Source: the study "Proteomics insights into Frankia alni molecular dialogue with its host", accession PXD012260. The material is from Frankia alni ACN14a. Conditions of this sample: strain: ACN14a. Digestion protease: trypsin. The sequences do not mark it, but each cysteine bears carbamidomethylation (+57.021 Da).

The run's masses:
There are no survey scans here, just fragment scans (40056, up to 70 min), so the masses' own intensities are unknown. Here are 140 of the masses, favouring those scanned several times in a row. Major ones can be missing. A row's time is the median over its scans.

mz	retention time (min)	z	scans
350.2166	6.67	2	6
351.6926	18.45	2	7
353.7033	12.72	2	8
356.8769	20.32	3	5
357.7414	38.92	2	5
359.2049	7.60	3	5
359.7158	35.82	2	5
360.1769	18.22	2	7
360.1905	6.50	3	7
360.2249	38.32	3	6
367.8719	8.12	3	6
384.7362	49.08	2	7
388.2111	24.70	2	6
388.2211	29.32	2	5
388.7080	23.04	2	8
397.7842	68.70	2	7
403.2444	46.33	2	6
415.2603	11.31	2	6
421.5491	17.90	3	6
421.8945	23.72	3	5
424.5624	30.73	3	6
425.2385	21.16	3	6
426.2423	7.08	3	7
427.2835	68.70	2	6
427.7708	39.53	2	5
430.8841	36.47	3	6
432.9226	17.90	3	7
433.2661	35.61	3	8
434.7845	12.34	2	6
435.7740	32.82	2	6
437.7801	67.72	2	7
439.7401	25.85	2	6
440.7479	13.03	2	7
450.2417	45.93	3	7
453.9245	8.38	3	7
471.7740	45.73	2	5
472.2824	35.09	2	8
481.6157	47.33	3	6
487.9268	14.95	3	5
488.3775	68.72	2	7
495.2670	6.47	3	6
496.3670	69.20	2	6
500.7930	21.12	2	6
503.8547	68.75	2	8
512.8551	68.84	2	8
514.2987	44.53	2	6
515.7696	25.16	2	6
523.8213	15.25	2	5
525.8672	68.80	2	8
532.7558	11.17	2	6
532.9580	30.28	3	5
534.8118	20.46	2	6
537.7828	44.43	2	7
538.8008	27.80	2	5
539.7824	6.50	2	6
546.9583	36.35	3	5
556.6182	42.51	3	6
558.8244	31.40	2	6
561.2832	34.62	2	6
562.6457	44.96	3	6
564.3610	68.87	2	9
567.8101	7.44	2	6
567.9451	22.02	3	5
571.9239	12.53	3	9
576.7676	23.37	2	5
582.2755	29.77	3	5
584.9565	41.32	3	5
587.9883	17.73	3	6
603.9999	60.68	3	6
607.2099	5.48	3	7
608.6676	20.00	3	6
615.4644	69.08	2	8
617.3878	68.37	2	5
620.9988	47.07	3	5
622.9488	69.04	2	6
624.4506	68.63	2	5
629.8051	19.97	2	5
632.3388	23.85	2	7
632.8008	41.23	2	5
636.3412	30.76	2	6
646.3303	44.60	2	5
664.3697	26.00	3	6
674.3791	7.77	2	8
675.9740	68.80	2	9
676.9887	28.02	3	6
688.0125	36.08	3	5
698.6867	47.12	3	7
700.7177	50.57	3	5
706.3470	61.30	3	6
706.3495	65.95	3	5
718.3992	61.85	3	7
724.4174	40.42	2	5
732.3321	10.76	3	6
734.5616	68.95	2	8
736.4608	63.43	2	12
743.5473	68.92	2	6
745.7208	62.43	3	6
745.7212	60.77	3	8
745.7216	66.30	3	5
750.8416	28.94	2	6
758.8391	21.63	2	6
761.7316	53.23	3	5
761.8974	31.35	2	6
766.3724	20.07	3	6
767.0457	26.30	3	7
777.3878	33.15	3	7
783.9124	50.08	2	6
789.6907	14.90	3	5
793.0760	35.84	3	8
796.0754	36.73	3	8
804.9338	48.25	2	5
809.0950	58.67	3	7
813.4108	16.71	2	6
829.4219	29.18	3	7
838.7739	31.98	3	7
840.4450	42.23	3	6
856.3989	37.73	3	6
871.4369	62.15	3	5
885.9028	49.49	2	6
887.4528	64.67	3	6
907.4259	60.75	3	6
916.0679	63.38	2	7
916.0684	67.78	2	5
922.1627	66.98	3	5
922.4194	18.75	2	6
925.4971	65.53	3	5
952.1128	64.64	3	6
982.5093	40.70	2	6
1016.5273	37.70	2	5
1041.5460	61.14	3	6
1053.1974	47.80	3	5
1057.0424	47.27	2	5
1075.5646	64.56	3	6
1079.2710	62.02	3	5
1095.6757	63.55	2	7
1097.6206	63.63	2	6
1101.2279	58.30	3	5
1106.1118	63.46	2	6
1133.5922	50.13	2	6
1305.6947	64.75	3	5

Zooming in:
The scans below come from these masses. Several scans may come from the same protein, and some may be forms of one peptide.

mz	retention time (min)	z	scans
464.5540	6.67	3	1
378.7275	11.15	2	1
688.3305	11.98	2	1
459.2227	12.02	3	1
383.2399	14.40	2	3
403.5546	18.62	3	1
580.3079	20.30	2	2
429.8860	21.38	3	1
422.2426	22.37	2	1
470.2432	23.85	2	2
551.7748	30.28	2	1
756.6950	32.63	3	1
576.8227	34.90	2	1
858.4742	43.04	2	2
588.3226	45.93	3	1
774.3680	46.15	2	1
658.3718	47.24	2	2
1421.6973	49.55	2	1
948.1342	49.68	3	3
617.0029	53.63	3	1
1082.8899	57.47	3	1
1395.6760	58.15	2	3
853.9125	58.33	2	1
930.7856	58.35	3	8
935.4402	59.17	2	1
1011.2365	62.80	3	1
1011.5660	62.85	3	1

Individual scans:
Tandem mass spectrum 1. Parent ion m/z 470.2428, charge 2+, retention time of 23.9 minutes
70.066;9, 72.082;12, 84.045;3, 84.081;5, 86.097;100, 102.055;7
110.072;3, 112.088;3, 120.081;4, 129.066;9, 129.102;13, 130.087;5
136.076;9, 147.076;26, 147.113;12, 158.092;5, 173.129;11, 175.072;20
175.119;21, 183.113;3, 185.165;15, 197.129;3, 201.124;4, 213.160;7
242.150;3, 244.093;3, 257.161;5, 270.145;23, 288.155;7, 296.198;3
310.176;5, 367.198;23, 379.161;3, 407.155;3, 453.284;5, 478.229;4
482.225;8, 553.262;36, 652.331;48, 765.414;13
Assignment: SSIVADGYK [0.99]
Ions assigned:
70.066;9 <?>, 72.082;12 <immonium V>, 84.045;3 <?>, 84.081;5 <immonium K-NH3>, 86.097;100 <immonium L/I>, 102.055;7 <?>
110.072;3 <?>, 112.088;3 <?>, 120.081;4 <?>, 129.066;9 <?>, 129.102;13 <y1-H2O>, 130.087;5 <y1-NH3>
136.076;9 <immonium Y>, 147.076;26 <a2>, 147.113;12 <y1>, 158.092;5 <?>, 173.129;11 <int(SI-CO)>, 175.072;20 <b2>
175.119;21 <?>, 183.113;3 <int(SI-H2O)>, 185.165;15 <int(IV-CO)>, 197.129;3 <?>, 201.124;4 <int(SI)>, 213.160;7 <int(IV)>
242.150;3 <?>, 244.093;3 <int(ADG)>, 257.161;5 <?>, 270.145;23 <b3-H2O>, 288.155;7 <b3>, 296.198;3 <?>
310.176;5 <y2>, 367.198;23 <y3>, 379.161;3 <?>, 407.155;3 <int(ADGY)>, 453.284;5 <?>, 478.229;4 <?>
482.225;8 <y4>, 553.262;36 <y5>, 652.331;48 <y6>, 765.414;13 <y7>

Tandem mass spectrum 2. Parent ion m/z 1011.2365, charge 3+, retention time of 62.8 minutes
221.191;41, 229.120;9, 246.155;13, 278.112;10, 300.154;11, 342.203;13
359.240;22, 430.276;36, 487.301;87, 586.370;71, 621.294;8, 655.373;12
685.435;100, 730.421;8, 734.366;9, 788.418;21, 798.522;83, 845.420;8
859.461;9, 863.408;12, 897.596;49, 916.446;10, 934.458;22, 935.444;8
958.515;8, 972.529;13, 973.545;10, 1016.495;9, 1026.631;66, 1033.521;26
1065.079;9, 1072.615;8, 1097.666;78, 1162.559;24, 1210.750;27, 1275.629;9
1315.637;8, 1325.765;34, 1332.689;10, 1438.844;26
Assignment: YNTELLEAVELGFLLDLAEVLVVGALAR picked at isotope +1 [0.99]
Ions assigned:
221.191;41 <?>, 229.120;9 <int(VE)>, 246.155;13 <y2>, 278.112;10 <b2>, 300.154;11 <int(EAV)>, 342.203;13 <int(VEL)>
359.240;22 <y3>, 430.276;36 <y4>, 487.301;87 <y5>, 586.370;71 <y6>, 621.294;8 <b5>, 655.373;12 <?>
685.435;100 <y7>, 730.421;8 <?>, 734.366;9 <b6>, 788.418;21 <?>, 798.522;83 <y8>, 845.420;8 <b7-H2O>
859.461;9 <?>, 863.408;12 <b7>, 897.596;49 <y9>, 916.446;10 <b8-H2O>, 934.458;22 <b8>, 935.444;8 <?>
958.515;8 <?>, 972.529;13 <?>, 973.545;10 <?>, 1016.495;9 <b9-NH3>, 1026.631;66 <y10>, 1033.521;26 <b9>
1065.079;9 <?>, 1072.615;8 <?>, 1097.666;78 <y11>, 1162.559;24 <b10>, 1210.750;27 <y12>, 1275.629;9 <b11>
1315.637;8 <b12-NH3>, 1325.765;34 <y13>, 1332.689;10 <b12>, 1438.844;26 <y14>

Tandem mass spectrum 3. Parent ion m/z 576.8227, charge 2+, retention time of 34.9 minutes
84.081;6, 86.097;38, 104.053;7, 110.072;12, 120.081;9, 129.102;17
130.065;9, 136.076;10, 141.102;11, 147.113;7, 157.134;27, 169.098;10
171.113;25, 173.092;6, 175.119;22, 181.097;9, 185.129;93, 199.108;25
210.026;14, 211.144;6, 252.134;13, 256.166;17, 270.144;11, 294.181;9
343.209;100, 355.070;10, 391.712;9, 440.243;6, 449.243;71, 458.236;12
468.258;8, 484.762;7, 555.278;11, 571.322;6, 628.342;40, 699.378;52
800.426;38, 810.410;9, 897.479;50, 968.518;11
Assignment: LAAPTAGLDPAR [0.99]
Ions assigned:
84.081;6 <?>, 86.097;38 <immonium L/I>, 104.053;7 <?>, 110.072;12 <?>, 120.081;9 <?>, 129.102;17 <?>
130.065;9 <?>, 136.076;10 <?>, 141.102;11 <int(AP-CO)>, 147.113;7 <?>, 157.134;27 <a2>, 169.098;10 <int(AP)>
171.113;25 <int(GL)>, 173.092;6 <int(TA)>, 175.119;22 <y1>, 181.097;9 <int(PT-H2O)>, 185.129;93 <b2>, 199.108;25 <int(PT)>
210.026;14 <?>, 211.144;6 <?>, 252.134;13 <int(APT-H2O)>, 256.166;17 <b3>, 270.144;11 <int(APT)>, 294.181;9 <?>
343.209;100 <y3>, 355.070;10 <?>, 391.712;9 <y8-H2O++>, 440.243;6 <y9-H2O++>, 449.243;71 <y9++>, 458.236;12 <y4>
468.258;8 <?>, 484.762;7 <y10++>, 555.278;11 <int(PTAGLD)>, 571.322;6 <y5>, 628.342;40 <y6>, 699.378;52 <y7>
800.426;38 <y8>, 810.410;9 <?>, 897.479;50 <y9>, 968.518;11 <y10>

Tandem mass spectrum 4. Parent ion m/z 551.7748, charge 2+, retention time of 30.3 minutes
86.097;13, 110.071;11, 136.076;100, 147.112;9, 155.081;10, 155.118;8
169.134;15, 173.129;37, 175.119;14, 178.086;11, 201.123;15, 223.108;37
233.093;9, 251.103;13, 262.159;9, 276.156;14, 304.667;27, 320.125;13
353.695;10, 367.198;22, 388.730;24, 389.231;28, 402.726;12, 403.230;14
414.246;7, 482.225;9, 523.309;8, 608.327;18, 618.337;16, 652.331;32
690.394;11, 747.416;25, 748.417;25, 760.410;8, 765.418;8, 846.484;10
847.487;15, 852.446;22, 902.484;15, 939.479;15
Relative to scan 1, this peptide measures about 163.06 Da heavier. The peaks in common include scan 1's y1, y3, y4, y6 and y7.
Assignment: YSSIVADGYK [0.99]
Ions assigned:
86.097;13 <immonium L/I>, 110.071;11 <?>, 136.076;100 <immonium Y>, 147.112;9 <y1>, 155.081;10 <?>, 155.118;8 <?>
169.134;15 <?>, 173.129;37 <int(SI-CO)>, 175.119;14 <?>, 178.086;11 <?>, 201.123;15 <int(SI)>, 223.108;37 <a2>
233.093;9 <b2-H2O>, 251.103;13 <b2>, 262.159;9 <?>, 276.156;14 <?>, 304.667;27 <?>, 320.125;13 <b3-H2O>
353.695;10 <?>, 367.198;22 <y3>, 388.730;24 <?>, 389.231;28 <?>, 402.726;12 <?>, 403.230;14 <?>
414.246;7 <?>, 482.225;9 <y4>, 523.309;8 <?>, 608.327;18 <?>, 618.337;16 <?>, 652.331;32 <y6>
690.394;11 <?>, 747.416;25 <?>, 748.417;25 <?>, 760.410;8 <?>, 765.418;8 <y7>, 846.484;10 <?>
847.487;15 <?>, 852.446;22 <y8>, 902.484;15 <?>, 939.479;15 <y9>

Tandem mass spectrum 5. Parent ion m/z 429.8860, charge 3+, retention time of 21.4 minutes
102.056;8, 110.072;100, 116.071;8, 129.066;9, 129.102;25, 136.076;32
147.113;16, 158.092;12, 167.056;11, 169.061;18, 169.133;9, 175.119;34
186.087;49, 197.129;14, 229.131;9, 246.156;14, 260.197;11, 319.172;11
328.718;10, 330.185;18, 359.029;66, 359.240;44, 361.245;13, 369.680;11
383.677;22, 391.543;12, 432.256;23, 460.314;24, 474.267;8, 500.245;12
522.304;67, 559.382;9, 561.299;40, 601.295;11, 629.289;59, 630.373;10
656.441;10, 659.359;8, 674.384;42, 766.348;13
Assignment: DREVEHYLAR [0.99]
Ions assigned:
102.056;8 <immonium E>, 110.072;100 <immonium H>, 116.071;8 <?>, 129.066;9 <?>, 129.102;25 <?>, 136.076;32 <immonium Y>
147.113;16 <?>, 158.092;12 <y1-NH3>, 167.056;11 <?>, 169.061;18 <?>, 169.133;9 <?>, 175.119;34 <y1>
186.087;49 <?>, 197.129;14 <?>, 229.131;9 <y2-NH3>, 246.156;14 <y2>, 260.197;11 <?>, 319.172;11 <?>
328.718;10 <?>, 330.185;18 <y5++>, 359.029;66 <?>, 359.240;44 <y3>, 361.245;13 <?>, 369.680;11 <?>
383.677;22 <b6++>, 391.543;12 <y9+++>, 432.256;23 <?>, 460.314;24 <?>, 474.267;8 <?>, 500.245;12 <b4>
522.304;67 <y4>, 559.382;9 <?>, 561.299;40 <?>, 601.295;11 <a5>, 629.289;59 <b5>, 630.373;10 <?>
656.441;10 <?>, 659.359;8 <y5>, 674.384;42 <?>, 766.348;13 <b6>

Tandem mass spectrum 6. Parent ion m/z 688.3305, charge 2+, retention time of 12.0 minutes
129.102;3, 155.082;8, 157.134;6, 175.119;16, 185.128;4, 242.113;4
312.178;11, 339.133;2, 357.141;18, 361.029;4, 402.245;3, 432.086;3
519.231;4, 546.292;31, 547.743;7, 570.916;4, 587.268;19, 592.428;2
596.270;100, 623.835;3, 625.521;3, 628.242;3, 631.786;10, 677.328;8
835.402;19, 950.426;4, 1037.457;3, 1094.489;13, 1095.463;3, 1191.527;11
Assignment: IAPGSDGTMPHHR [0.99]
Ions assigned:
129.102;3 <?>, 155.082;8 <int(PG)>, 157.134;6 <a2>, 175.119;16 <y1>, 185.128;4 <b2>, 242.113;4 <int(PGS)>
312.178;11 <y2>, 339.133;2 <?>, 357.141;18 <int(PGSD)>, 361.029;4 <?>, 402.245;3 <?>, 432.086;3 <?>
519.231;4 <y9++>, 546.292;31 <y4>, 547.743;7 <y10++>, 570.916;4 <?>, 587.268;19 <y11-H2O++>, 592.428;2 <?>
596.270;100 <y11++>, 623.835;3 <?>, 625.521;3 <?>, 628.242;3 <?>, 631.786;10 <y12++>, 677.328;8 <y5>
835.402;19 <y7>, 950.426;4 <y8>, 1037.457;3 <y9>, 1094.489;13 <y10>, 1095.463;3 <?>, 1191.527;11 <y11>

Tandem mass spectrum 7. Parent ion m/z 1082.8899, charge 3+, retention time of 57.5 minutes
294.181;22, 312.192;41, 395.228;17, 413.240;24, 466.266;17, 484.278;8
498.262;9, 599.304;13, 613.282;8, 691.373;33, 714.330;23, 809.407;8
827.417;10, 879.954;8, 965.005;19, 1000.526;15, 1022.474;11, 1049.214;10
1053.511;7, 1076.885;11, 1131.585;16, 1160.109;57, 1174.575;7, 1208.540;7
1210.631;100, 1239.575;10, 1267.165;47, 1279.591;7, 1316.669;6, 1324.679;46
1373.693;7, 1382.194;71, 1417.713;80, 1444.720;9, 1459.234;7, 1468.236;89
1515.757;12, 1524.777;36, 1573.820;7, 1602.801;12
Assignment: TPLTADDITGVYAGLRPLLAGESEDTSQLSR [0.99]
Ions assigned:
294.181;22 <b3-H2O>, 312.192;41 <b3>, 395.228;17 <b4-H2O>, 413.240;24 <b4>, 466.266;17 <b5-H2O>, 484.278;8 <b5>
498.262;9 <?>, 599.304;13 <b6>, 613.282;8 <int(PLTADD)>, 691.373;33 <y6>, 714.330;23 <b7>, 809.407;8 <b8-H2O>
827.417;10 <b8>, 879.954;8 <y16++>, 965.005;19 <y18++>, 1000.526;15 <y19++>, 1022.474;11 <y9>, 1049.214;10 <?>
1053.511;7 <?>, 1076.885;11 <precursor-H2O+++>, 1131.585;16 <y21++>, 1160.109;57 <y22++>, 1174.575;7 <?>, 1208.540;7 <y11>
1210.631;100 <y23++>, 1239.575;10 <?>, 1267.165;47 <y24++>, 1279.591;7 <?>, 1316.669;6 <?>, 1324.679;46 <y25++>
1373.693;7 <y26-NH3++>, 1382.194;71 <y26++>, 1417.713;80 <y27++>, 1444.720;9 <?>, 1459.234;7 <y28-H2O++>, 1468.236;89 <y28++>
1515.757;12 <?>, 1524.777;36 <y29++>, 1573.820;7 <?>, 1602.801;12 <y15>

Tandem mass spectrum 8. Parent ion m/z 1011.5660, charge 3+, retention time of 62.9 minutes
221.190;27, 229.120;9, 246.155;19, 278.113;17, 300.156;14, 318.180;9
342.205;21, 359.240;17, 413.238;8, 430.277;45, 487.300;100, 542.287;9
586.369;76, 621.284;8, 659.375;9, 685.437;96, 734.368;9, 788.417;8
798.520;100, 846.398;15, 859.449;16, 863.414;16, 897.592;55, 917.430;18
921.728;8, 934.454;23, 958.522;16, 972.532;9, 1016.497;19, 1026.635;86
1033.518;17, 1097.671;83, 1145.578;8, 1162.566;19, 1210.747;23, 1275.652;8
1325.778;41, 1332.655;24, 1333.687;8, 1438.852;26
Assignment: YNTELLEAVELGFLLDLAEVLVVGALAR picked at isotope +2 [0.99]
Ions assigned:
221.190;27 <?>, 229.120;9 <int(VE)>, 246.155;19 <y2>, 278.113;17 <b2>, 300.156;14 <int(EAV)>, 318.180;9 <int(LGF)>
342.205;21 <int(VEL)>, 359.240;17 <y3>, 413.238;8 <int(LEAV)>, 430.277;45 <y4>, 487.300;100 <y5>, 542.287;9 <?>
586.369;76 <y6>, 621.284;8 <b5>, 659.375;9 <?>, 685.437;96 <y7>, 734.368;9 <b6>, 788.417;8 <?>
798.520;100 <y8>, 846.398;15 <b7-NH3>, 859.449;16 <?>, 863.414;16 <b7>, 897.592;55 <y9>, 917.430;18 <b8-NH3>
921.728;8 <?>, 934.454;23 <b8>, 958.522;16 <?>, 972.532;9 <?>, 1016.497;19 <b9-NH3>, 1026.635;86 <y10>
1033.518;17 <b9>, 1097.671;83 <y11>, 1145.578;8 <?>, 1162.566;19 <b10>, 1210.747;23 <y12>, 1275.652;8 <b11>
1325.778;41 <y13>, 1332.655;24 <b12>, 1333.687;8 <?>, 1438.852;26 <y14>

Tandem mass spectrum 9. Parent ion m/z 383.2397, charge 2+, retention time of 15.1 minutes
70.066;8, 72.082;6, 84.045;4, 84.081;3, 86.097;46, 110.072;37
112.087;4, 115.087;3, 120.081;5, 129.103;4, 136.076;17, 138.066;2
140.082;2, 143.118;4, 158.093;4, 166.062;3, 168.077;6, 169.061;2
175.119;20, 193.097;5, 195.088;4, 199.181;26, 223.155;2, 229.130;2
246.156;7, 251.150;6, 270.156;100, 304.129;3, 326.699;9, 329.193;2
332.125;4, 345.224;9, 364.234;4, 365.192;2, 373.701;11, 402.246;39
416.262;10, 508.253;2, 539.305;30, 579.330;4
Assignment: LIHGGLR [0.99]
Ions assigned:
70.066;8 <?>, 72.082;6 <?>, 84.045;4 <?>, 84.081;3 <?>, 86.097;46 <immonium L/I>, 110.072;37 <immonium H>
112.087;4 <immonium R-NH3>, 115.087;3 <?>, 120.081;5 <?>, 129.103;4 <?>, 136.076;17 <?>, 138.066;2 <?>
140.082;2 <?>, 143.118;4 <?>, 158.093;4 <y1-NH3>, 166.062;3 <?>, 168.077;6 <?>, 169.061;2 <?>
175.119;20 <y1>, 193.097;5 <?>, 195.088;4 <int(HG)>, 199.181;26 <a2>, 223.155;2 <int(IH-CO)>, 229.130;2 <?>
246.156;7 <?>, 251.150;6 <int(IH)>, 270.156;100 <y5++>, 304.129;3 <?>, 326.699;9 <y6++>, 329.193;2 <?>
332.125;4 <?>, 345.224;9 <y3>, 364.234;4 <b3>, 365.192;2 <int(IHGG)>, 373.701;11 <?>, 402.246;39 <y4>
416.262;10 <?>, 508.253;2 <?>, 539.305;30 <y5>, 579.330;4 <?>

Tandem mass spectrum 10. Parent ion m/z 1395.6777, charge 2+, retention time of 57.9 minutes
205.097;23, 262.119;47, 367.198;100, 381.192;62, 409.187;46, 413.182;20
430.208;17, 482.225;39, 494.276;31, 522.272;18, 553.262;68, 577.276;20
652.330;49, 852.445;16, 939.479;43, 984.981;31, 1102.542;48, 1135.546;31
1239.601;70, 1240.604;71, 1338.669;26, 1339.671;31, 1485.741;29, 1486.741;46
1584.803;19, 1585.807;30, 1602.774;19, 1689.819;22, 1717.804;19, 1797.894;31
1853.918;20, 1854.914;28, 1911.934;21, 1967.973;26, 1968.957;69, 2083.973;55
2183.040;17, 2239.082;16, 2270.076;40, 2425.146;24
Compared with scan 4, this peptide measures about 1687.81 Da heavier. Recurring here: that scan's y3, y4, y6, y8 and y9.
Assignment: GFGFISVDGGGPDVFVHYSSIVADGYK [0.99]
Ions assigned:
205.097;23 <b2>, 262.119;47 <b3>, 367.198;100 <y3>, 381.192;62 <a4>, 409.187;46 <b4>, 413.182;20 <?>
430.208;17 <?>, 482.225;39 <y4>, 494.276;31 <a5>, 522.272;18 <b5>, 553.262;68 <y5>, 577.276;20 <?>
652.330;49 <y6>, 852.445;16 <y8>, 939.479;43 <y9>, 984.981;31 <?>, 1102.542;48 <y10>, 1135.546;31 <?>
1239.601;70 <y11>, 1240.604;71 <y11 iso1>, 1338.669;26 <y12>, 1339.671;31 <y12 iso1>, 1485.741;29 <y13>, 1486.741;46 <y13 iso1>
1584.803;19 <y14>, 1585.807;30 <y14 iso1>, 1602.774;19 <?>, 1689.819;22 <?>, 1717.804;19 <?>, 1797.894;31 <?>
1853.918;20 <y17>, 1854.914;28 <y17 iso1>, 1911.934;21 <?>, 1967.973;26 <?>, 1968.957;69 <?>, 2083.973;55 <?>
2183.040;17 <?>, 2239.082;16 <?>, 2270.076;40 <?>, 2425.146;24 <?>

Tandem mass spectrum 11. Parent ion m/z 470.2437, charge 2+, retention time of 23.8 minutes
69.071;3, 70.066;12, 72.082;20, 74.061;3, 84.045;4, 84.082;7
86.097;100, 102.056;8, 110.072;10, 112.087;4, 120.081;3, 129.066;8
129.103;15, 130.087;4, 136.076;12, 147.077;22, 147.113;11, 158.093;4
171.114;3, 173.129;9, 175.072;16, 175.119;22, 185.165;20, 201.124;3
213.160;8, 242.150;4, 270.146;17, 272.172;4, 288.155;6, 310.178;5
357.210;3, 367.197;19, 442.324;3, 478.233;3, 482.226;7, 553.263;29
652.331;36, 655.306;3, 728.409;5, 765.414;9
The same precursor as scan 1 and at about the same time. Shared peaks include that scan's b3, y1, y2, y3, y4, y5, y6 and y7.
Assignment: SSIVADGYK [0.99]
Ions assigned:
69.071;3 <?>, 70.066;12 <?>, 72.082;20 <immonium V>, 74.061;3 <?>, 84.045;4 <?>, 84.082;7 <immonium K-NH3>
86.097;100 <immonium L/I>, 102.056;8 <?>, 110.072;10 <?>, 112.087;4 <?>, 120.081;3 <?>, 129.066;8 <?>
129.103;15 <y1-H2O>, 130.087;4 <y1-NH3>, 136.076;12 <immonium Y>, 147.077;22 <a2>, 147.113;11 <y1>, 158.093;4 <?>
171.114;3 <int(VA)>, 173.129;9 <int(SI-CO)>, 175.072;16 <b2>, 175.119;22 <?>, 185.165;20 <int(IV-CO)>, 201.124;3 <int(SI)>
213.160;8 <int(IV)>, 242.150;4 <?>, 270.146;17 <b3-H2O>, 272.172;4 <?>, 288.155;6 <b3>, 310.178;5 <y2>
357.210;3 <?>, 367.197;19 <y3>, 442.324;3 <?>, 478.233;3 <?>, 482.226;7 <y4>, 553.263;29 <y5>
652.331;36 <y6>, 655.306;3 <?>, 728.409;5 <?>, 765.414;9 <y7>

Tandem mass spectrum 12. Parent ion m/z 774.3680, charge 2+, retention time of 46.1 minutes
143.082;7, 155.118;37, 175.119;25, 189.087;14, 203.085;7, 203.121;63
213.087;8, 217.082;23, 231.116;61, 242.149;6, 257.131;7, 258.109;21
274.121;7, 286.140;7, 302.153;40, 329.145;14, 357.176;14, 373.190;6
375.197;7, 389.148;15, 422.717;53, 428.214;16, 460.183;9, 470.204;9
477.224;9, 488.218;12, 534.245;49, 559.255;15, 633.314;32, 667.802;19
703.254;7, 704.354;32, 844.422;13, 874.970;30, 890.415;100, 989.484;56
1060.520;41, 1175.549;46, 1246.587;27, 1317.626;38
Assignment: VMAADAVDAAVGGMNR [0.99]
Ions assigned:
143.082;7 <int(AA)>, 155.118;37 <?>, 175.119;25 <y1>, 189.087;14 <?>, 203.085;7 <int(MA)>, 203.121;63 <a2>
213.087;8 <?>, 217.082;23 <?>, 231.116;61 <b2>, 242.149;6 <int(AAV)>, 257.131;7 <?>, 258.109;21 <int(AAD)>
274.121;7 <int(MAA)>, 286.140;7 <int(DAV)>, 302.153;40 <b3>, 329.145;14 <int(AADA)>, 357.176;14 <int(ADAV)>, 373.190;6 <b4>
375.197;7 <?>, 389.148;15 <int(MAAD)>, 422.717;53 <?>, 428.214;16 <?>, 460.183;9 <?>, 470.204;9 <b5-H2O>
477.224;9 <y4>, 488.218;12 <b5>, 534.245;49 <y5>, 559.255;15 <b6>, 633.314;32 <y6>, 667.802;19 <?>
703.254;7 <?>, 704.354;32 <y7>, 844.422;13 <?>, 874.970;30 <?>, 890.415;100 <y9>, 989.484;56 <y10>
1060.520;41 <y11>, 1175.549;46 <y12>, 1246.587;27 <y13>, 1317.626;38 <y14>

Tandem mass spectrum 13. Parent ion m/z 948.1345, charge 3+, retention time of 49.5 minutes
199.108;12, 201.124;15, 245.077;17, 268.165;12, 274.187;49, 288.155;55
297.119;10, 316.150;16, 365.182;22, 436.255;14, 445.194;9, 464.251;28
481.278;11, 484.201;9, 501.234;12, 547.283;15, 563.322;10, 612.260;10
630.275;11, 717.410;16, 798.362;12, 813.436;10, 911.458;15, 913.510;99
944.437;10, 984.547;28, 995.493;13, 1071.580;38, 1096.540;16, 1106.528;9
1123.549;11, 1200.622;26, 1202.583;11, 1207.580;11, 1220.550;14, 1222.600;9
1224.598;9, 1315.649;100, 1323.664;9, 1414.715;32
Assignment: SLDEGQSVQFEIVQGQKGPQADNVTPA [0.90]
Ions assigned:
199.108;12 <?>, 201.124;15 <b2>, 245.077;17 <?>, 268.165;12 <?>, 274.187;49 <?>, 288.155;55 <y3>
297.119;10 <?>, 316.150;16 <b3>, 365.182;22 <?>, 436.255;14 <?>, 445.194;9 <b4>, 464.251;28 <?>
481.278;11 <?>, 484.201;9 <b5-H2O>, 501.234;12 <?>, 547.283;15 <?>, 563.322;10 <?>, 612.260;10 <b6-H2O>
630.275;11 <b6>, 717.410;16 <?>, 798.362;12 <b8-H2O>, 813.436;10 <?>, 911.458;15 <?>, 913.510;99 <?>
944.437;10 <b9>, 984.547;28 <?>, 995.493;13 <?>, 1071.580;38 <?>, 1096.540;16 <?>, 1106.528;9 <?>
1123.549;11 <?>, 1200.622;26 <?>, 1202.583;11 <?>, 1207.580;11 <?>, 1220.550;14 <b11>, 1222.600;9 <?>
1224.598;9 <?>, 1315.649;100 <?>, 1323.664;9 <?>, 1414.715;32 <?>
Apparently also in the isolation window: VNGPLVDESAPVGLTGDVR (2+, m/z 948.00): y2 274.19, b5 481.28, y5 547.28, y9 913.51, y10 984.55, y11 1071.58, y12 1200.62, y13 1315.65, y14 1414.72

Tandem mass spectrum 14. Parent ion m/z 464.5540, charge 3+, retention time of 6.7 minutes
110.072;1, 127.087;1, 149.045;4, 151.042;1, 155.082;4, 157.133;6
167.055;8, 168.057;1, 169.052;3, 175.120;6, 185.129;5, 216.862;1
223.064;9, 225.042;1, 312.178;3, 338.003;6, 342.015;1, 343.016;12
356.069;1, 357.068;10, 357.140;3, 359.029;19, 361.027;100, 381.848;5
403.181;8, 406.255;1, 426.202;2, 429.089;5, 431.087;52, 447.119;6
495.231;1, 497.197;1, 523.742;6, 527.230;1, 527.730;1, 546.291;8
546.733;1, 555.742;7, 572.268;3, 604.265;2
Compared with scan 6, this peptide measures about 15.99 Da heavier. The peaks in common include scan 6's b2, y1, y2 and y4. Shifted by that mass, divided by the ion's charge: scan 6's y9++ to 527.23, y10++ to 555.74, y11++ to 604.27.
Assignment: IAPGSDGTM(ox)PHHR [0.90]
Ions assigned:
110.072;1 <immonium H>, 127.087;1 <?>, 149.045;4 <?>, 151.042;1 <?>, 155.082;4 <?>, 157.133;6 <a2>
167.055;8 <?>, 168.057;1 <?>, 169.052;3 <?>, 175.120;6 <y1>, 185.129;5 <b2>, 216.862;1 <?>
223.064;9 <?>, 225.042;1 <?>, 312.178;3 <y2>, 338.003;6 <?>, 342.015;1 <?>, 343.016;12 <?>
356.069;1 <?>, 357.068;10 <?>, 357.140;3 <?>, 359.029;19 <?>, 361.027;100 <?>, 381.848;5 <?>
403.181;8 <y11+++>, 406.255;1 <?>, 426.202;2 <y7++>, 429.089;5 <?>, 431.087;52 <?>, 447.119;6 <?>
495.231;1 <y9-CH4SO++>, 497.197;1 <?>, 523.742;6 <y10-CH4SO++>, 527.230;1 <y9++>, 527.730;1 <y9++ iso1>, 546.291;8 <y4>
546.733;1 <y10-H2O++>, 555.742;7 <y10++>, 572.268;3 <y11-CH4SO++>, 604.265;2 <y11++>

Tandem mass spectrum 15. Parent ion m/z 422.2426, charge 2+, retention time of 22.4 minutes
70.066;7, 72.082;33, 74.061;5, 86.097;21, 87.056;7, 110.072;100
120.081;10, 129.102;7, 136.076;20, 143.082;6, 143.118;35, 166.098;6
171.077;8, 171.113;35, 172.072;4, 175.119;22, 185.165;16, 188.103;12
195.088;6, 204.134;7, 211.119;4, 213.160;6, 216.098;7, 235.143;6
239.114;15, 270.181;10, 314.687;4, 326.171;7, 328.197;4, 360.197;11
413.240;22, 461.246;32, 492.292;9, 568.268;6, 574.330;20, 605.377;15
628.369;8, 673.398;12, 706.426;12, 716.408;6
Assignment: HTLFVAR [0.90]
Ions assigned:
70.066;7 <?>, 72.082;33 <immonium V>, 74.061;5 <immonium T>, 86.097;21 <immonium L/I>, 87.056;7 <?>, 110.072;100 <immonium H>
120.081;10 <immonium F>, 129.102;7 <?>, 136.076;20 <?>, 143.082;6 <?>, 143.118;35 <int(VA-CO)>, 166.098;6 <?>
171.077;8 <?>, 171.113;35 <int(VA)>, 172.072;4 <?>, 175.119;22 <y1>, 185.165;16 <?>, 188.103;12 <?>
195.088;6 <?>, 204.134;7 <?>, 211.119;4 <a2>, 213.160;6 <?>, 216.098;7 <?>, 235.143;6 <?>
239.114;15 <b2>, 270.181;10 <?>, 314.687;4 <?>, 326.171;7 <?>, 328.197;4 <y3-NH3>, 360.197;11 <?>
413.240;22 <precursor-H2O++>, 461.246;32 <?>, 492.292;9 <y4>, 568.268;6 <?>, 574.330;20 <?>, 605.377;15 <y5>
628.369;8 <?>, 673.398;12 <?>, 706.426;12 <y6>, 716.408;6 <?>

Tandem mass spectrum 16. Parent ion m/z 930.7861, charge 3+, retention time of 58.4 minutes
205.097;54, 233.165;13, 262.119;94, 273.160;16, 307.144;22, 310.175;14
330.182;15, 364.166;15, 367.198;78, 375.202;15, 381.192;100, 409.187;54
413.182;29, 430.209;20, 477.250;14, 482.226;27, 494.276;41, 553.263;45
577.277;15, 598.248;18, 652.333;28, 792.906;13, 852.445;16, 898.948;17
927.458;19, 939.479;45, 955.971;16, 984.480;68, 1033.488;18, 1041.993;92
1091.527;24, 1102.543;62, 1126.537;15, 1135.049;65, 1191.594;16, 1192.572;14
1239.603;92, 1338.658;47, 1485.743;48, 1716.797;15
The same neutral mass as scan 10, at another charge. Shared peaks include scan 10's y5, y6, y8, y9, y10, y11, y12 and y13.
Assignment: GFGFISVDGGGPDVFVHYSSIVADGYK [0.99]
Ions assigned:
205.097;54 <b2>, 233.165;13 <?>, 262.119;94 <b3>, 273.160;16 <?>, 307.144;22 <?>, 310.175;14 <y2>
330.182;15 <?>, 364.166;15 <?>, 367.198;78 <y3>, 375.202;15 <?>, 381.192;100 <a4>, 409.187;54 <b4>
413.182;29 <?>, 430.209;20 <?>, 477.250;14 <?>, 482.226;27 <y4>, 494.276;41 <?>, 553.263;45 <y5>
577.277;15 <?>, 598.248;18 <?>, 652.333;28 <y6>, 792.906;13 <y14++>, 852.445;16 <y8>, 898.948;17 <y16++>
927.458;19 <y17++>, 939.479;45 <y9>, 955.971;16 <y18++>, 984.480;68 <y19++>, 1033.488;18 <y20-NH3++>, 1041.993;92 <y20++>
1091.527;24 <b12>, 1102.543;62 <y10>, 1126.537;15 <y22-NH3++>, 1135.049;65 <y22++>, 1191.594;16 <y23++>, 1192.572;14 <?>
1239.603;92 <y11>, 1338.658;47 <y12>, 1485.743;48 <y13>, 1716.797;15 <?>

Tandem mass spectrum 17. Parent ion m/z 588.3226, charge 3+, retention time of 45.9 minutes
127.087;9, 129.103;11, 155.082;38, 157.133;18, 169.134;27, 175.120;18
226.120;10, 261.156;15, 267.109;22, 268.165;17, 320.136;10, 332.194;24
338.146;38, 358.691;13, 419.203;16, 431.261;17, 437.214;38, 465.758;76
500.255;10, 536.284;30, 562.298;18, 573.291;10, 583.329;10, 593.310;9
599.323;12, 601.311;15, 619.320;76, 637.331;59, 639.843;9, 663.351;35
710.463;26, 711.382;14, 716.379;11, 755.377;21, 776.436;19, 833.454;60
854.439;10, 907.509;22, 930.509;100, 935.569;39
Assignment: EHAVVTPVPGLTMVAGGK [0.99]
Ions assigned:
127.087;9 <int(PG-CO)>, 129.103;11 <y1-H2O>, 155.082;38 <int(PG)>, 157.133;18 <?>, 169.134;27 <?>, 175.120;18 <?>
226.120;10 <?>, 261.156;15 <y3>, 267.109;22 <b2>, 268.165;17 <int(PGL)>, 320.136;10 <b3-H2O>, 332.194;24 <y4>
338.146;38 <b3>, 358.691;13 <b7-H2O++>, 419.203;16 <b4-H2O>, 431.261;17 <y5>, 437.214;38 <b4>, 465.758;76 <b9++>
500.255;10 <int(PGLTM)>, 536.284;30 <b5>, 562.298;18 <y6>, 573.291;10 <?>, 583.329;10 <?>, 593.310;9 <?>
599.323;12 <int(PGLTMV)>, 601.311;15 <?>, 619.320;76 <b6-H2O>, 637.331;59 <b6>, 639.843;9 <?>, 663.351;35 <y7>
710.463;26 <?>, 711.382;14 <?>, 716.379;11 <b14++>, 755.377;21 <?>, 776.436;19 <y8>, 833.454;60 <b8>
854.439;10 <?>, 907.509;22 <?>, 930.509;100 <b9>, 935.569;39 <?>
Apparently also in the isolation window: HLFDLEVPVQATHVR (3+, m/z 587.65): y1 175.12, y5 583.33, b6 755.38, b7 854.44, y8 907.51

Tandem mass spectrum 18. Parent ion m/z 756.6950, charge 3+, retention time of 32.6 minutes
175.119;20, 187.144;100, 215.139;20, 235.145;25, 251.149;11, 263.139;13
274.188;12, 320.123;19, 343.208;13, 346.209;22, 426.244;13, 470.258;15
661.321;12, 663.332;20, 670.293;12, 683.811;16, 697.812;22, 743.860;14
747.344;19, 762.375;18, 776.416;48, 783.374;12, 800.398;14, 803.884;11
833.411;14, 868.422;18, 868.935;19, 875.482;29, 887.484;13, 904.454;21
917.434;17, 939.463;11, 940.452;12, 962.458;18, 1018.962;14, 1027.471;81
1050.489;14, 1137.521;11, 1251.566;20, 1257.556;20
Assignment: TIGYTWRDDQGAAATNETAAR [0.90]
Ions assigned:
175.119;20 <y1>, 187.144;100 <a2>, 215.139;20 <b2>, 235.145;25 <?>, 251.149;11 <?>, 263.139;13 <?>
274.188;12 <?>, 320.123;19 <?>, 343.208;13 <?>, 346.209;22 <?>, 426.244;13 <?>, 470.258;15 <?>
661.321;12 <y6>, 663.332;20 <?>, 670.293;12 <?>, 683.811;16 <?>, 697.812;22 <?>, 743.860;14 <?>
747.344;19 <?>, 762.375;18 <y7>, 776.416;48 <?>, 783.374;12 <?>, 800.398;14 <?>, 803.884;11 <?>
833.411;14 <y8>, 868.422;18 <?>, 868.935;19 <?>, 875.482;29 <?>, 887.484;13 <?>, 904.454;21 <y9>
917.434;17 <y17++>, 939.463;11 <?>, 940.452;12 <?>, 962.458;18 <?>, 1018.962;14 <y19-NH3++>, 1027.471;81 <y19++>
1050.489;14 <?>, 1137.521;11 <?>, 1251.566;20 <?>, 1257.556;20 <?>

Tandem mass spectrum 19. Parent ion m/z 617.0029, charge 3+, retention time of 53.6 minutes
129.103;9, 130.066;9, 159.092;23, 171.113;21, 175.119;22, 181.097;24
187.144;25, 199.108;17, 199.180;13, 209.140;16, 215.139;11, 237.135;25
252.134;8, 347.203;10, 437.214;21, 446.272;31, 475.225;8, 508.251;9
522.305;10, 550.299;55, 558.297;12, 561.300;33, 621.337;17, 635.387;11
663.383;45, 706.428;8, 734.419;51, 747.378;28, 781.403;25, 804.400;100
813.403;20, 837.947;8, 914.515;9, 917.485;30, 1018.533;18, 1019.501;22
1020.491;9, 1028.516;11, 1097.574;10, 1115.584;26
Assignment: HVAELIAPTLGWDVTAR [0.99]
Ions assigned:
129.103;9 <?>, 130.066;9 <?>, 159.092;23 <immonium W>, 171.113;21 <int(VA)>, 175.119;22 <y1>, 181.097;24 <int(PT-H2O)>
187.144;25 <int(TL-CO)>, 199.108;17 <int(PT)>, 199.180;13 <?>, 209.140;16 <a2>, 215.139;11 <int(TL)>, 237.135;25 <b2>
252.134;8 <?>, 347.203;10 <y3>, 437.214;21 <b4>, 446.272;31 <y4>, 475.225;8 <?>, 508.251;9 <?>
522.305;10 <a5>, 550.299;55 <b5>, 558.297;12 <y10++>, 561.300;33 <y5>, 621.337;17 <?>, 635.387;11 <a6>
663.383;45 <b6>, 706.428;8 <a7>, 734.419;51 <b7>, 747.378;28 <y6>, 781.403;25 <?>, 804.400;100 <y7>
813.403;20 <?>, 837.947;8 <b16++>, 914.515;9 <b9-H2O>, 917.485;30 <y8>, 1018.533;18 <y9>, 1019.501;22 <?>
1020.491;9 <?>, 1028.516;11 <?>, 1097.574;10 <y10-H2O>, 1115.584;26 <y10>

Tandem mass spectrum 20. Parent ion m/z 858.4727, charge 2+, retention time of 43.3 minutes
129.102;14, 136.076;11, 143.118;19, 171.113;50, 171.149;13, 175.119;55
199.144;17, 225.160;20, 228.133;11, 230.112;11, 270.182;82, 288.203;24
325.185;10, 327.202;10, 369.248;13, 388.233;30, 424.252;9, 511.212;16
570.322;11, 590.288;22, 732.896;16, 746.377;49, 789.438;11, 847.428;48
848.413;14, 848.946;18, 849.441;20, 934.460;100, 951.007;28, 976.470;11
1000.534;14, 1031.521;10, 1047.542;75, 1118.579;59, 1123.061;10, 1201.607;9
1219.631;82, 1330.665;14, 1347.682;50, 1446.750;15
Assignment: AVVVQTALSTGVSDAAAR [0.90]
Ions assigned:
129.102;14 <?>, 136.076;11 <?>, 143.118;19 <a2>, 171.113;50 <b2>, 171.149;13 <int(VV-CO)>, 175.119;55 <y1>
199.144;17 <int(VV)>, 225.160;20 <?>, 228.133;11 <int(VQ)>, 230.112;11 <int(QT)>, 270.182;82 <b3>, 288.203;24 <?>
325.185;10 <?>, 327.202;10 <int(VVQ)>, 369.248;13 <b4>, 388.233;30 <y4>, 424.252;9 <?>, 511.212;16 <?>
570.322;11 <?>, 590.288;22 <y6>, 732.896;16 <?>, 746.377;49 <y8>, 789.438;11 <?>, 847.428;48 <y9>
848.413;14 <?>, 848.946;18 <?>, 849.441;20 <?>, 934.460;100 <y10>, 951.007;28 <?>, 976.470;11 <?>
1000.534;14 <?>, 1031.521;10 <?>, 1047.542;75 <y11>, 1118.579;59 <y12>, 1123.061;10 <?>, 1201.607;9 <y13-H2O>
1219.631;82 <y13>, 1330.665;14 <y14-NH3>, 1347.682;50 <y14>, 1446.750;15 <y15>

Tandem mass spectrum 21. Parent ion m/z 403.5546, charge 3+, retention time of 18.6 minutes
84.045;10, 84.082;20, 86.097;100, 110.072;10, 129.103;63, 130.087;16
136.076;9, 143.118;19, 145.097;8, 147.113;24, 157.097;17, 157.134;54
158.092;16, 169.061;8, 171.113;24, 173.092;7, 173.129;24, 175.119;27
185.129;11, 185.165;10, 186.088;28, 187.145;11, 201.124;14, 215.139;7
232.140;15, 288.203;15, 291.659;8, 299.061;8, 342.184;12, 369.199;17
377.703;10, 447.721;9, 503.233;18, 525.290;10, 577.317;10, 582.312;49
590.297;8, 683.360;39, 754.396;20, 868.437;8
Assignment: LGVANATGGVHGR [0.99]
Ions assigned:
84.045;10 <?>, 84.082;20 <?>, 86.097;100 <immonium L/I>, 110.072;10 <immonium H>, 129.103;63 <int(GV-CO)>, 130.087;16 <?>
136.076;9 <?>, 143.118;19 <a2>, 145.097;8 <int(AT-CO)>, 147.113;24 <?>, 157.097;17 <int(GV)>, 157.134;54 <?>
158.092;16 <y1-NH3>, 169.061;8 <?>, 171.113;24 <b2>, 173.092;7 <int(AT)>, 173.129;24 <?>, 175.119;27 <y1>
185.129;11 <?>, 185.165;10 <?>, 186.088;28 <int(AN)>, 187.145;11 <?>, 201.124;14 <?>, 215.139;7 <?>
232.140;15 <y2>, 288.203;15 <?>, 291.659;8 <y6++>, 299.061;8 <?>, 342.184;12 <y7++>, 369.199;17 <y3>
377.703;10 <y8++>, 447.721;9 <?>, 503.233;18 <?>, 525.290;10 <y5>, 577.317;10 <?>, 582.312;49 <y6>
590.297;8 <?>, 683.360;39 <y7>, 754.396;20 <y8>, 868.437;8 <y9>

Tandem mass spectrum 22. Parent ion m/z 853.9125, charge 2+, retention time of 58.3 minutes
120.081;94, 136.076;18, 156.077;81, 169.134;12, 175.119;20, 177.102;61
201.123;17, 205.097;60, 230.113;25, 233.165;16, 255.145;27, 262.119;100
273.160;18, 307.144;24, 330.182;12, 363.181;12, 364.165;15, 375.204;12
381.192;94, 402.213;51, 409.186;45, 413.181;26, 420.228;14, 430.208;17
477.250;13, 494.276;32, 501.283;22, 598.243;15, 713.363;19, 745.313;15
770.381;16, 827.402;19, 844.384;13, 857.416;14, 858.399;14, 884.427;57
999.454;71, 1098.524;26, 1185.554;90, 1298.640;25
Relative to scan 16, this peptide measures about 1083.53 Da lighter. The peaks in common include scan 16's b2, b3 and b4. Shifted by that mass: that scan's y11 to 156.08 (y1 here), y13 to 402.21 (y3 here).
Assignment: GFGFISVDGGGPDVFVH [0.99]
Ions assigned:
120.081;94 <immonium F>, 136.076;18 <?>, 156.077;81 <y1>, 169.134;12 <?>, 175.119;20 <?>, 177.102;61 <a2>
201.123;17 <int(IS)>, 205.097;60 <b2>, 230.113;25 <?>, 233.165;16 <?>, 255.145;27 <y2>, 262.119;100 <b3>
273.160;18 <?>, 307.144;24 <?>, 330.182;12 <?>, 363.181;12 <?>, 364.165;15 <?>, 375.204;12 <?>
381.192;94 <a4>, 402.213;51 <y3>, 409.186;45 <b4>, 413.181;26 <?>, 420.228;14 <?>, 430.208;17 <?>
477.250;13 <?>, 494.276;32 <?>, 501.283;22 <y4>, 598.243;15 <?>, 713.363;19 <y6>, 745.313;15 <?>
770.381;16 <y7>, 827.402;19 <y8>, 844.384;13 <?>, 857.416;14 <?>, 858.399;14 <?>, 884.427;57 <y9>
999.454;71 <y10>, 1098.524;26 <y11>, 1185.554;90 <y12>, 1298.640;25 <y13>

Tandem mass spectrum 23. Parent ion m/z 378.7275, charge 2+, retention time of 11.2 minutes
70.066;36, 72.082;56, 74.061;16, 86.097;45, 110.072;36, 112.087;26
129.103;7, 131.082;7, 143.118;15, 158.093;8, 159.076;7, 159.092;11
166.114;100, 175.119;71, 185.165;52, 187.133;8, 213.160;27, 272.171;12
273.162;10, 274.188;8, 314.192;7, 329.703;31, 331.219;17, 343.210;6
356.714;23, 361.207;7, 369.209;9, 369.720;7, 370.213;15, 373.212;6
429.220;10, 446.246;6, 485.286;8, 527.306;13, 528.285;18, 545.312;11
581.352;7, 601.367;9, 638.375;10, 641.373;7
Assignment: SALPGRR [0.70]
Ions assigned:
70.066;36 <immonium P>, 72.082;56 <?>, 74.061;16 <?>, 86.097;45 <immonium L/I>, 110.072;36 <?>, 112.087;26 <immonium R-NH3>
129.103;7 <?>, 131.082;7 <a2>, 143.118;15 <?>, 158.093;8 <y1-NH3>, 159.076;7 <b2>, 159.092;11 <?>
166.114;100 <?>, 175.119;71 <y1>, 185.165;52 <?>, 187.133;8 <?>, 213.160;27 <?>, 272.171;12 <?>
273.162;10 <?>, 274.188;8 <?>, 314.192;7 <y2-NH3>, 329.703;31 <?>, 331.219;17 <y2>, 343.210;6 <?>
356.714;23 <?>, 361.207;7 <?>, 369.209;9 <b4>, 369.720;7 <precursor-H2O++>, 370.213;15 <precursor-NH3++>, 373.212;6 <?>
429.220;10 <?>, 446.246;6 <?>, 485.286;8 <y4>, 527.306;13 <?>, 528.285;18 <?>, 545.312;11 <?>
581.352;7 <y5-NH3>, 601.367;9 <?>, 638.375;10 <?>, 641.373;7 <?>

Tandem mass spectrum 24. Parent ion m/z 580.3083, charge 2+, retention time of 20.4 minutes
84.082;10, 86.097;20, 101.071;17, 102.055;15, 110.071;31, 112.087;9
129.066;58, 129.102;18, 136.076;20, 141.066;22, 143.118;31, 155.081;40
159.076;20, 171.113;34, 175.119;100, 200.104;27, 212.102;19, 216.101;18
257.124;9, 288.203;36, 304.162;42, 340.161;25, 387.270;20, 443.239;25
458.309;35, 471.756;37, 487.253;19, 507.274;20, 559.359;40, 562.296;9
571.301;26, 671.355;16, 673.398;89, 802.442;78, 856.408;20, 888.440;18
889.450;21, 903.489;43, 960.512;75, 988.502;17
Assignment: AGAGTENTAVIR [0.99]
Ions assigned:
84.082;10 <?>, 86.097;20 <immonium L/I>, 101.071;17 <a2>, 102.055;15 <immonium E>, 110.071;31 <?>, 112.087;9 <immonium R-NH3>
129.066;58 <b2>, 129.102;18 <?>, 136.076;20 <?>, 141.066;22 <int(GT-H2O)>, 143.118;31 <int(AV-CO)>, 155.081;40 <?>
159.076;20 <int(GT)>, 171.113;34 <int(AV)>, 175.119;100 <y1>, 200.104;27 <b3>, 212.102;19 <?>, 216.101;18 <?>
257.124;9 <b4>, 288.203;36 <y2>, 304.162;42 <?>, 340.161;25 <b5-H2O>, 387.270;20 <y3>, 443.239;25 <y8-H2O++>
458.309;35 <y4>, 471.756;37 <y9-H2O++>, 487.253;19 <?>, 507.274;20 <y10-H2O++>, 559.359;40 <y5>, 562.296;9 <?>
571.301;26 <precursor-H2O++>, 671.355;16 <?>, 673.398;89 <y6>, 802.442;78 <y7>, 856.408;20 <?>, 888.440;18 <?>
889.450;21 <?>, 903.489;43 <y8>, 960.512;75 <y9>, 988.502;17 <?>

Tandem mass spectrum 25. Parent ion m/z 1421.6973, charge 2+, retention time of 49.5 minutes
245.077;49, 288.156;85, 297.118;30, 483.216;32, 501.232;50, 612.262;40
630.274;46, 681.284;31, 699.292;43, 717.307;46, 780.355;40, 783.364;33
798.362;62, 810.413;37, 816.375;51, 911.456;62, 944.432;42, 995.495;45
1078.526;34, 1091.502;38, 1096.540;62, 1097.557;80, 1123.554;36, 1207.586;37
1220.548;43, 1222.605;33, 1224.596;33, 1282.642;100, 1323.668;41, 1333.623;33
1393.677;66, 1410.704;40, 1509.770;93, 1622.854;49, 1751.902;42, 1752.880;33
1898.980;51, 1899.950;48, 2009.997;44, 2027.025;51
Same neutral mass as scan 13, in a different charge state and at about the same time. Shared peaks include that scan's b6, b9, b11 and y3.
Assignment: SLDEGQSVQFEIVQGQKGPQADNVTPA [0.90]
Ions assigned:
245.077;49 <int(DE)>, 288.156;85 <y3>, 297.118;30 <?>, 483.216;32 <?>, 501.232;50 <?>, 612.262;40 <b6-H2O>
630.274;46 <b6>, 681.284;31 <?>, 699.292;43 <b7-H2O>, 717.307;46 <b7>, 780.355;40 <?>, 783.364;33 <?>
798.362;62 <b8-H2O>, 810.413;37 <?>, 816.375;51 <b8>, 911.456;62 <?>, 944.432;42 <b9>, 995.495;45 <?>
1078.526;34 <b20++>, 1091.502;38 <b10>, 1096.540;62 <?>, 1097.557;80 <y11>, 1123.554;36 <?>, 1207.586;37 <?>
1220.548;43 <b11>, 1222.605;33 <?>, 1224.596;33 <?>, 1282.642;100 <y13>, 1323.668;41 <?>, 1333.623;33 <b12>
1393.677;66 <y14-NH3>, 1410.704;40 <y14>, 1509.770;93 <y15>, 1622.854;49 <y16>, 1751.902;42 <y17>, 1752.880;33 <?>
1898.980;51 <y18>, 1899.950;48 <?>, 2009.997;44 <b19-H2O>, 2027.025;51 <y19>

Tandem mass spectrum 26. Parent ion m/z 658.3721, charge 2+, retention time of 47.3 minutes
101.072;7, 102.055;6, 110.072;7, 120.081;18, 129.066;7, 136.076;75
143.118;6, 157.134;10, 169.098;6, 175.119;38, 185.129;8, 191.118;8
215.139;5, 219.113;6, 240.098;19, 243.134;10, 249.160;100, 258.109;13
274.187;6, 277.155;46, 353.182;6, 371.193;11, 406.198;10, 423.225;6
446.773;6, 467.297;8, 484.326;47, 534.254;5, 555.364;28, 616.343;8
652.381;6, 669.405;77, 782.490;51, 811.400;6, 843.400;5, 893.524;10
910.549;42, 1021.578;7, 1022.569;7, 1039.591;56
Assignment: YLEQLNAPLVR [0.99]
Ions assigned:
101.072;7 <immonium Q>, 102.055;6 <immonium E>, 110.072;7 <?>, 120.081;18 <?>, 129.066;7 <?>, 136.076;75 <immonium Y>
143.118;6 <?>, 157.134;10 <?>, 169.098;6 <int(AP)>, 175.119;38 <y1>, 185.129;8 <?>, 191.118;8 <?>
215.139;5 <int(LE-CO)>, 219.113;6 <?>, 240.098;19 <int(EQ-H2O)>, 243.134;10 <int(LE)>, 249.160;100 <a2>, 258.109;13 <int(EQ)>
274.187;6 <y2>, 277.155;46 <b2>, 353.182;6 <int(LEQ-H2O)>, 371.193;11 <int(LEQ)>, 406.198;10 <b3>, 423.225;6 <?>
446.773;6 <?>, 467.297;8 <y4-NH3>, 484.326;47 <y4>, 534.254;5 <b4>, 555.364;28 <y5>, 616.343;8 <?>
652.381;6 <y6-NH3>, 669.405;77 <y6>, 782.490;51 <y7>, 811.400;6 <?>, 843.400;5 <?>, 893.524;10 <y8-NH3>
910.549;42 <y8>, 1021.578;7 <y9-H2O>, 1022.569;7 <y9-NH3>, 1039.591;56 <y9>

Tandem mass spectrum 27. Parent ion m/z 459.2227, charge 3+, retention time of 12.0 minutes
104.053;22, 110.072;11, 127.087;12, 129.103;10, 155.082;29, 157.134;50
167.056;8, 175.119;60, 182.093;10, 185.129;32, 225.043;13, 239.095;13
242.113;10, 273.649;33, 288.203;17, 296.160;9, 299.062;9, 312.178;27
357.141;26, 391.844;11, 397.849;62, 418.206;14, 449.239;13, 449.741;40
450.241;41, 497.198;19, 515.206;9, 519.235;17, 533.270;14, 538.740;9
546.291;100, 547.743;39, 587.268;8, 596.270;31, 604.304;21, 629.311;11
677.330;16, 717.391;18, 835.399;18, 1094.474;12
The same neutral mass as scan 6, at another charge and at about the same time. Recurring here: that scan's y2, y4, y5, y7, y9++, y10, y10++ and y11++.
Assignment: IAPGSDGTMPHHR [0.99]
Ions assigned:
104.053;22 <immonium M>, 110.072;11 <immonium H>, 127.087;12 <int(PG-CO)>, 129.103;10 <?>, 155.082;29 <int(PG)>, 157.134;50 <a2>
167.056;8 <?>, 175.119;60 <y1>, 182.093;10 <?>, 185.129;32 <b2>, 225.043;13 <?>, 239.095;13 <?>
242.113;10 <int(PGS)>, 273.649;33 <y4++>, 288.203;17 <?>, 296.160;9 <?>, 299.062;9 <?>, 312.178;27 <y2>
357.141;26 <int(PGSD)>, 391.844;11 <?>, 397.849;62 <y11+++>, 418.206;14 <y7++>, 449.239;13 <y3>, 449.741;40 <?>
450.241;41 <?>, 497.198;19 <?>, 515.206;9 <int(PGSDGT)>, 519.235;17 <y9++>, 533.270;14 <?>, 538.740;9 <y10-H2O++>
546.291;100 <y4>, 547.743;39 <y10++>, 587.268;8 <y11-H2O++>, 596.270;31 <y11++>, 604.304;21 <?>, 629.311;11 <?>
677.330;16 <y5>, 717.391;18 <?>, 835.399;18 <y7>, 1094.474;12 <y10>

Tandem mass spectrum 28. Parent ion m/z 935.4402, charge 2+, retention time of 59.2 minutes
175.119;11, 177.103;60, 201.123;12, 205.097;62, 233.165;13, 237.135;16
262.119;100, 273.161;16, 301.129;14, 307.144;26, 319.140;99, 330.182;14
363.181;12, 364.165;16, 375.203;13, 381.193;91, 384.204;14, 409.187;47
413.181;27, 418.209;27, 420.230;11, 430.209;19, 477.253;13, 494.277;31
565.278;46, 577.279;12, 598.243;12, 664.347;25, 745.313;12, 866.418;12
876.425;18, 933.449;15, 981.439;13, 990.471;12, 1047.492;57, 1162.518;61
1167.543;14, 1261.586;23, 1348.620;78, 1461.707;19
Against scan 22, this peptide measures about 163.06 Da heavier. Shared peaks include that scan's b2, b3 and b4. Shifted by that mass: scan 22's y1 to 319.14 (y2 here), y2 to 418.21 (y3 here), y3 to 565.28 (y4 here), y4 to 664.35 (y5 here), y6 to 876.43 (y7 here).
Assignment: GFGFISVDGGGPDVFVHY [0.99]
Ions assigned:
175.119;11 <?>, 177.103;60 <a2>, 201.123;12 <int(IS)>, 205.097;62 <b2>, 233.165;13 <?>, 237.135;16 <int(VH)>
262.119;100 <b3>, 273.161;16 <?>, 301.129;14 <y2-H2O>, 307.144;26 <?>, 319.140;99 <y2>, 330.182;14 <?>
363.181;12 <?>, 364.165;16 <?>, 375.203;13 <?>, 381.193;91 <a4>, 384.204;14 <int(FVH)>, 409.187;47 <b4>
413.181;27 <?>, 418.209;27 <y3>, 420.230;11 <?>, 430.209;19 <?>, 477.253;13 <?>, 494.277;31 <?>
565.278;46 <y4>, 577.279;12 <?>, 598.243;12 <?>, 664.347;25 <y5>, 745.313;12 <?>, 866.418;12 <?>
876.425;18 <y7>, 933.449;15 <y8>, 981.439;13 <?>, 990.471;12 <y9>, 1047.492;57 <y10>, 1162.518;61 <y11>
1167.543;14 <?>, 1261.586;23 <y12>, 1348.620;78 <y13>, 1461.707;19 <y14>

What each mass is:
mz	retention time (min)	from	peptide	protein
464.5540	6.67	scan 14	IAPGSDGTM(ox)PHHR	Glycerol-3-phosphate dehydrogenase (Q0RQF1)
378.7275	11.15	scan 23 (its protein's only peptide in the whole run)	SALPGRR (uncertain)	Peptide zinc metalloprotease protein (Q0RGL6), if the peptide is right (rests on one peptide)
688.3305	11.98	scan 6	IAPGSDGTMPHHR	Glycerol-3-phosphate dehydrogenase (Q0RQF1)
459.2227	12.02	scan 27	IAPGSDGTMPHHR	Glycerol-3-phosphate dehydrogenase (Q0RQF1)
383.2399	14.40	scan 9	LIHGGLR	Glycerol-3-phosphate dehydrogenase (Q0RQF1)
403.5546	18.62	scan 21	LGVANATGGVHGR	Branched-chain amino acid ABC transport system, solute-binding protein (Q0RIF9)
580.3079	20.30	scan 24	AGAGTENTAVIR	sdhA
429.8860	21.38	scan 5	DREVEHYLAR	Glycerol-3-phosphate dehydrogenase (Q0RQF1)
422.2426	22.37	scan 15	HTLFVAR	Glycerol-3-phosphate dehydrogenase (Q0RQF1)
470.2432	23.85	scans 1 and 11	SSIVADGYK	cspA
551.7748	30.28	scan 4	YSSIVADGYK	cspA
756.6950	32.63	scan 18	TIGYTWRDDQGAAATNETAAR	Branched-chain amino acid ABC transport system, solute-binding protein (Q0RIF9)
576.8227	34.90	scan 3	LAAPTAGLDPAR	Glycerol-3-phosphate dehydrogenase (Q0RQF1)
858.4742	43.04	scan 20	AVVVQTALSTGVSDAAAR	Branched-chain amino acid ABC transport system, solute-binding protein (Q0RIF9)
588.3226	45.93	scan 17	EHAVVTPVPGLTMVAGGK	Glycerol-3-phosphate dehydrogenase (Q0RQF1)
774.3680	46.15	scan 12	VMAADAVDAAVGGMNR	Glycerol-3-phosphate dehydrogenase (Q0RQF1)
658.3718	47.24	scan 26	YLEQLNAPLVR	Glycerol-3-phosphate dehydrogenase (Q0RQF1)
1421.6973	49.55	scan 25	SLDEGQSVQFEIVQGQKGPQADNVTPA	cspA
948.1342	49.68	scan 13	SLDEGQSVQFEIVQGQKGPQADNVTPA	cspA
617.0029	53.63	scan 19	HVAELIAPTLGWDVTAR	Glycerol-3-phosphate dehydrogenase (Q0RQF1)
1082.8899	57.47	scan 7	TPLTADDITGVYAGLRPLLAGESEDTSQLSR	Glycerol-3-phosphate dehydrogenase (Q0RQF1)
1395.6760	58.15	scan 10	GFGFISVDGGGPDVFVHYSSIVADGYK	cspA
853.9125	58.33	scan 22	GFGFISVDGGGPDVFVH	cspA
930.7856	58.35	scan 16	GFGFISVDGGGPDVFVHYSSIVADGYK	cspA
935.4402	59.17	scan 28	GFGFISVDGGGPDVFVHY	cspA
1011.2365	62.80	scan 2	YNTELLEAVELGFLLDLAEVLVVGALAR picked at isotope +1	sdhA
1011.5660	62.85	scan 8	YNTELLEAVELGFLLDLAEVLVVGALAR picked at isotope +2	sdhA

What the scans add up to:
- Scans 1, 4, 10, 11, 13, 16, 22, 25 and 28: 6 peptides of Major cold shock protein, ssDNA-binding property (cspA, Q0RAX7). These scans cover residues 14-67 of its 67 residues.
- Scans 2, 8 and 24: 2 peptides of Succinate dehydrogenase flavoprotein subunit (sdhA, Q0RRG9). These scans cover residues 423-434 and 480-507 of its 567 residues.
- Scans 3, 5, 6, 7, 9, 12, 14, 15, 17, 19, 26 and 27: 10 peptides of Glycerol-3-phosphate dehydrogenase (FRAAL1569, Q0RQF1). These scans cover residues 6-17, 74-91, 145-157, 192-198, 342-390, 396-411 and 525-551 of its 592 residues.
- Scans 18, 20 and 21: 3 peptides of Branched-chain amino acid ABC transport system, solute-binding protein (FRAAL4068, Q0RIF9). These scans cover residues 33-66 and 139-156 of its 365 residues.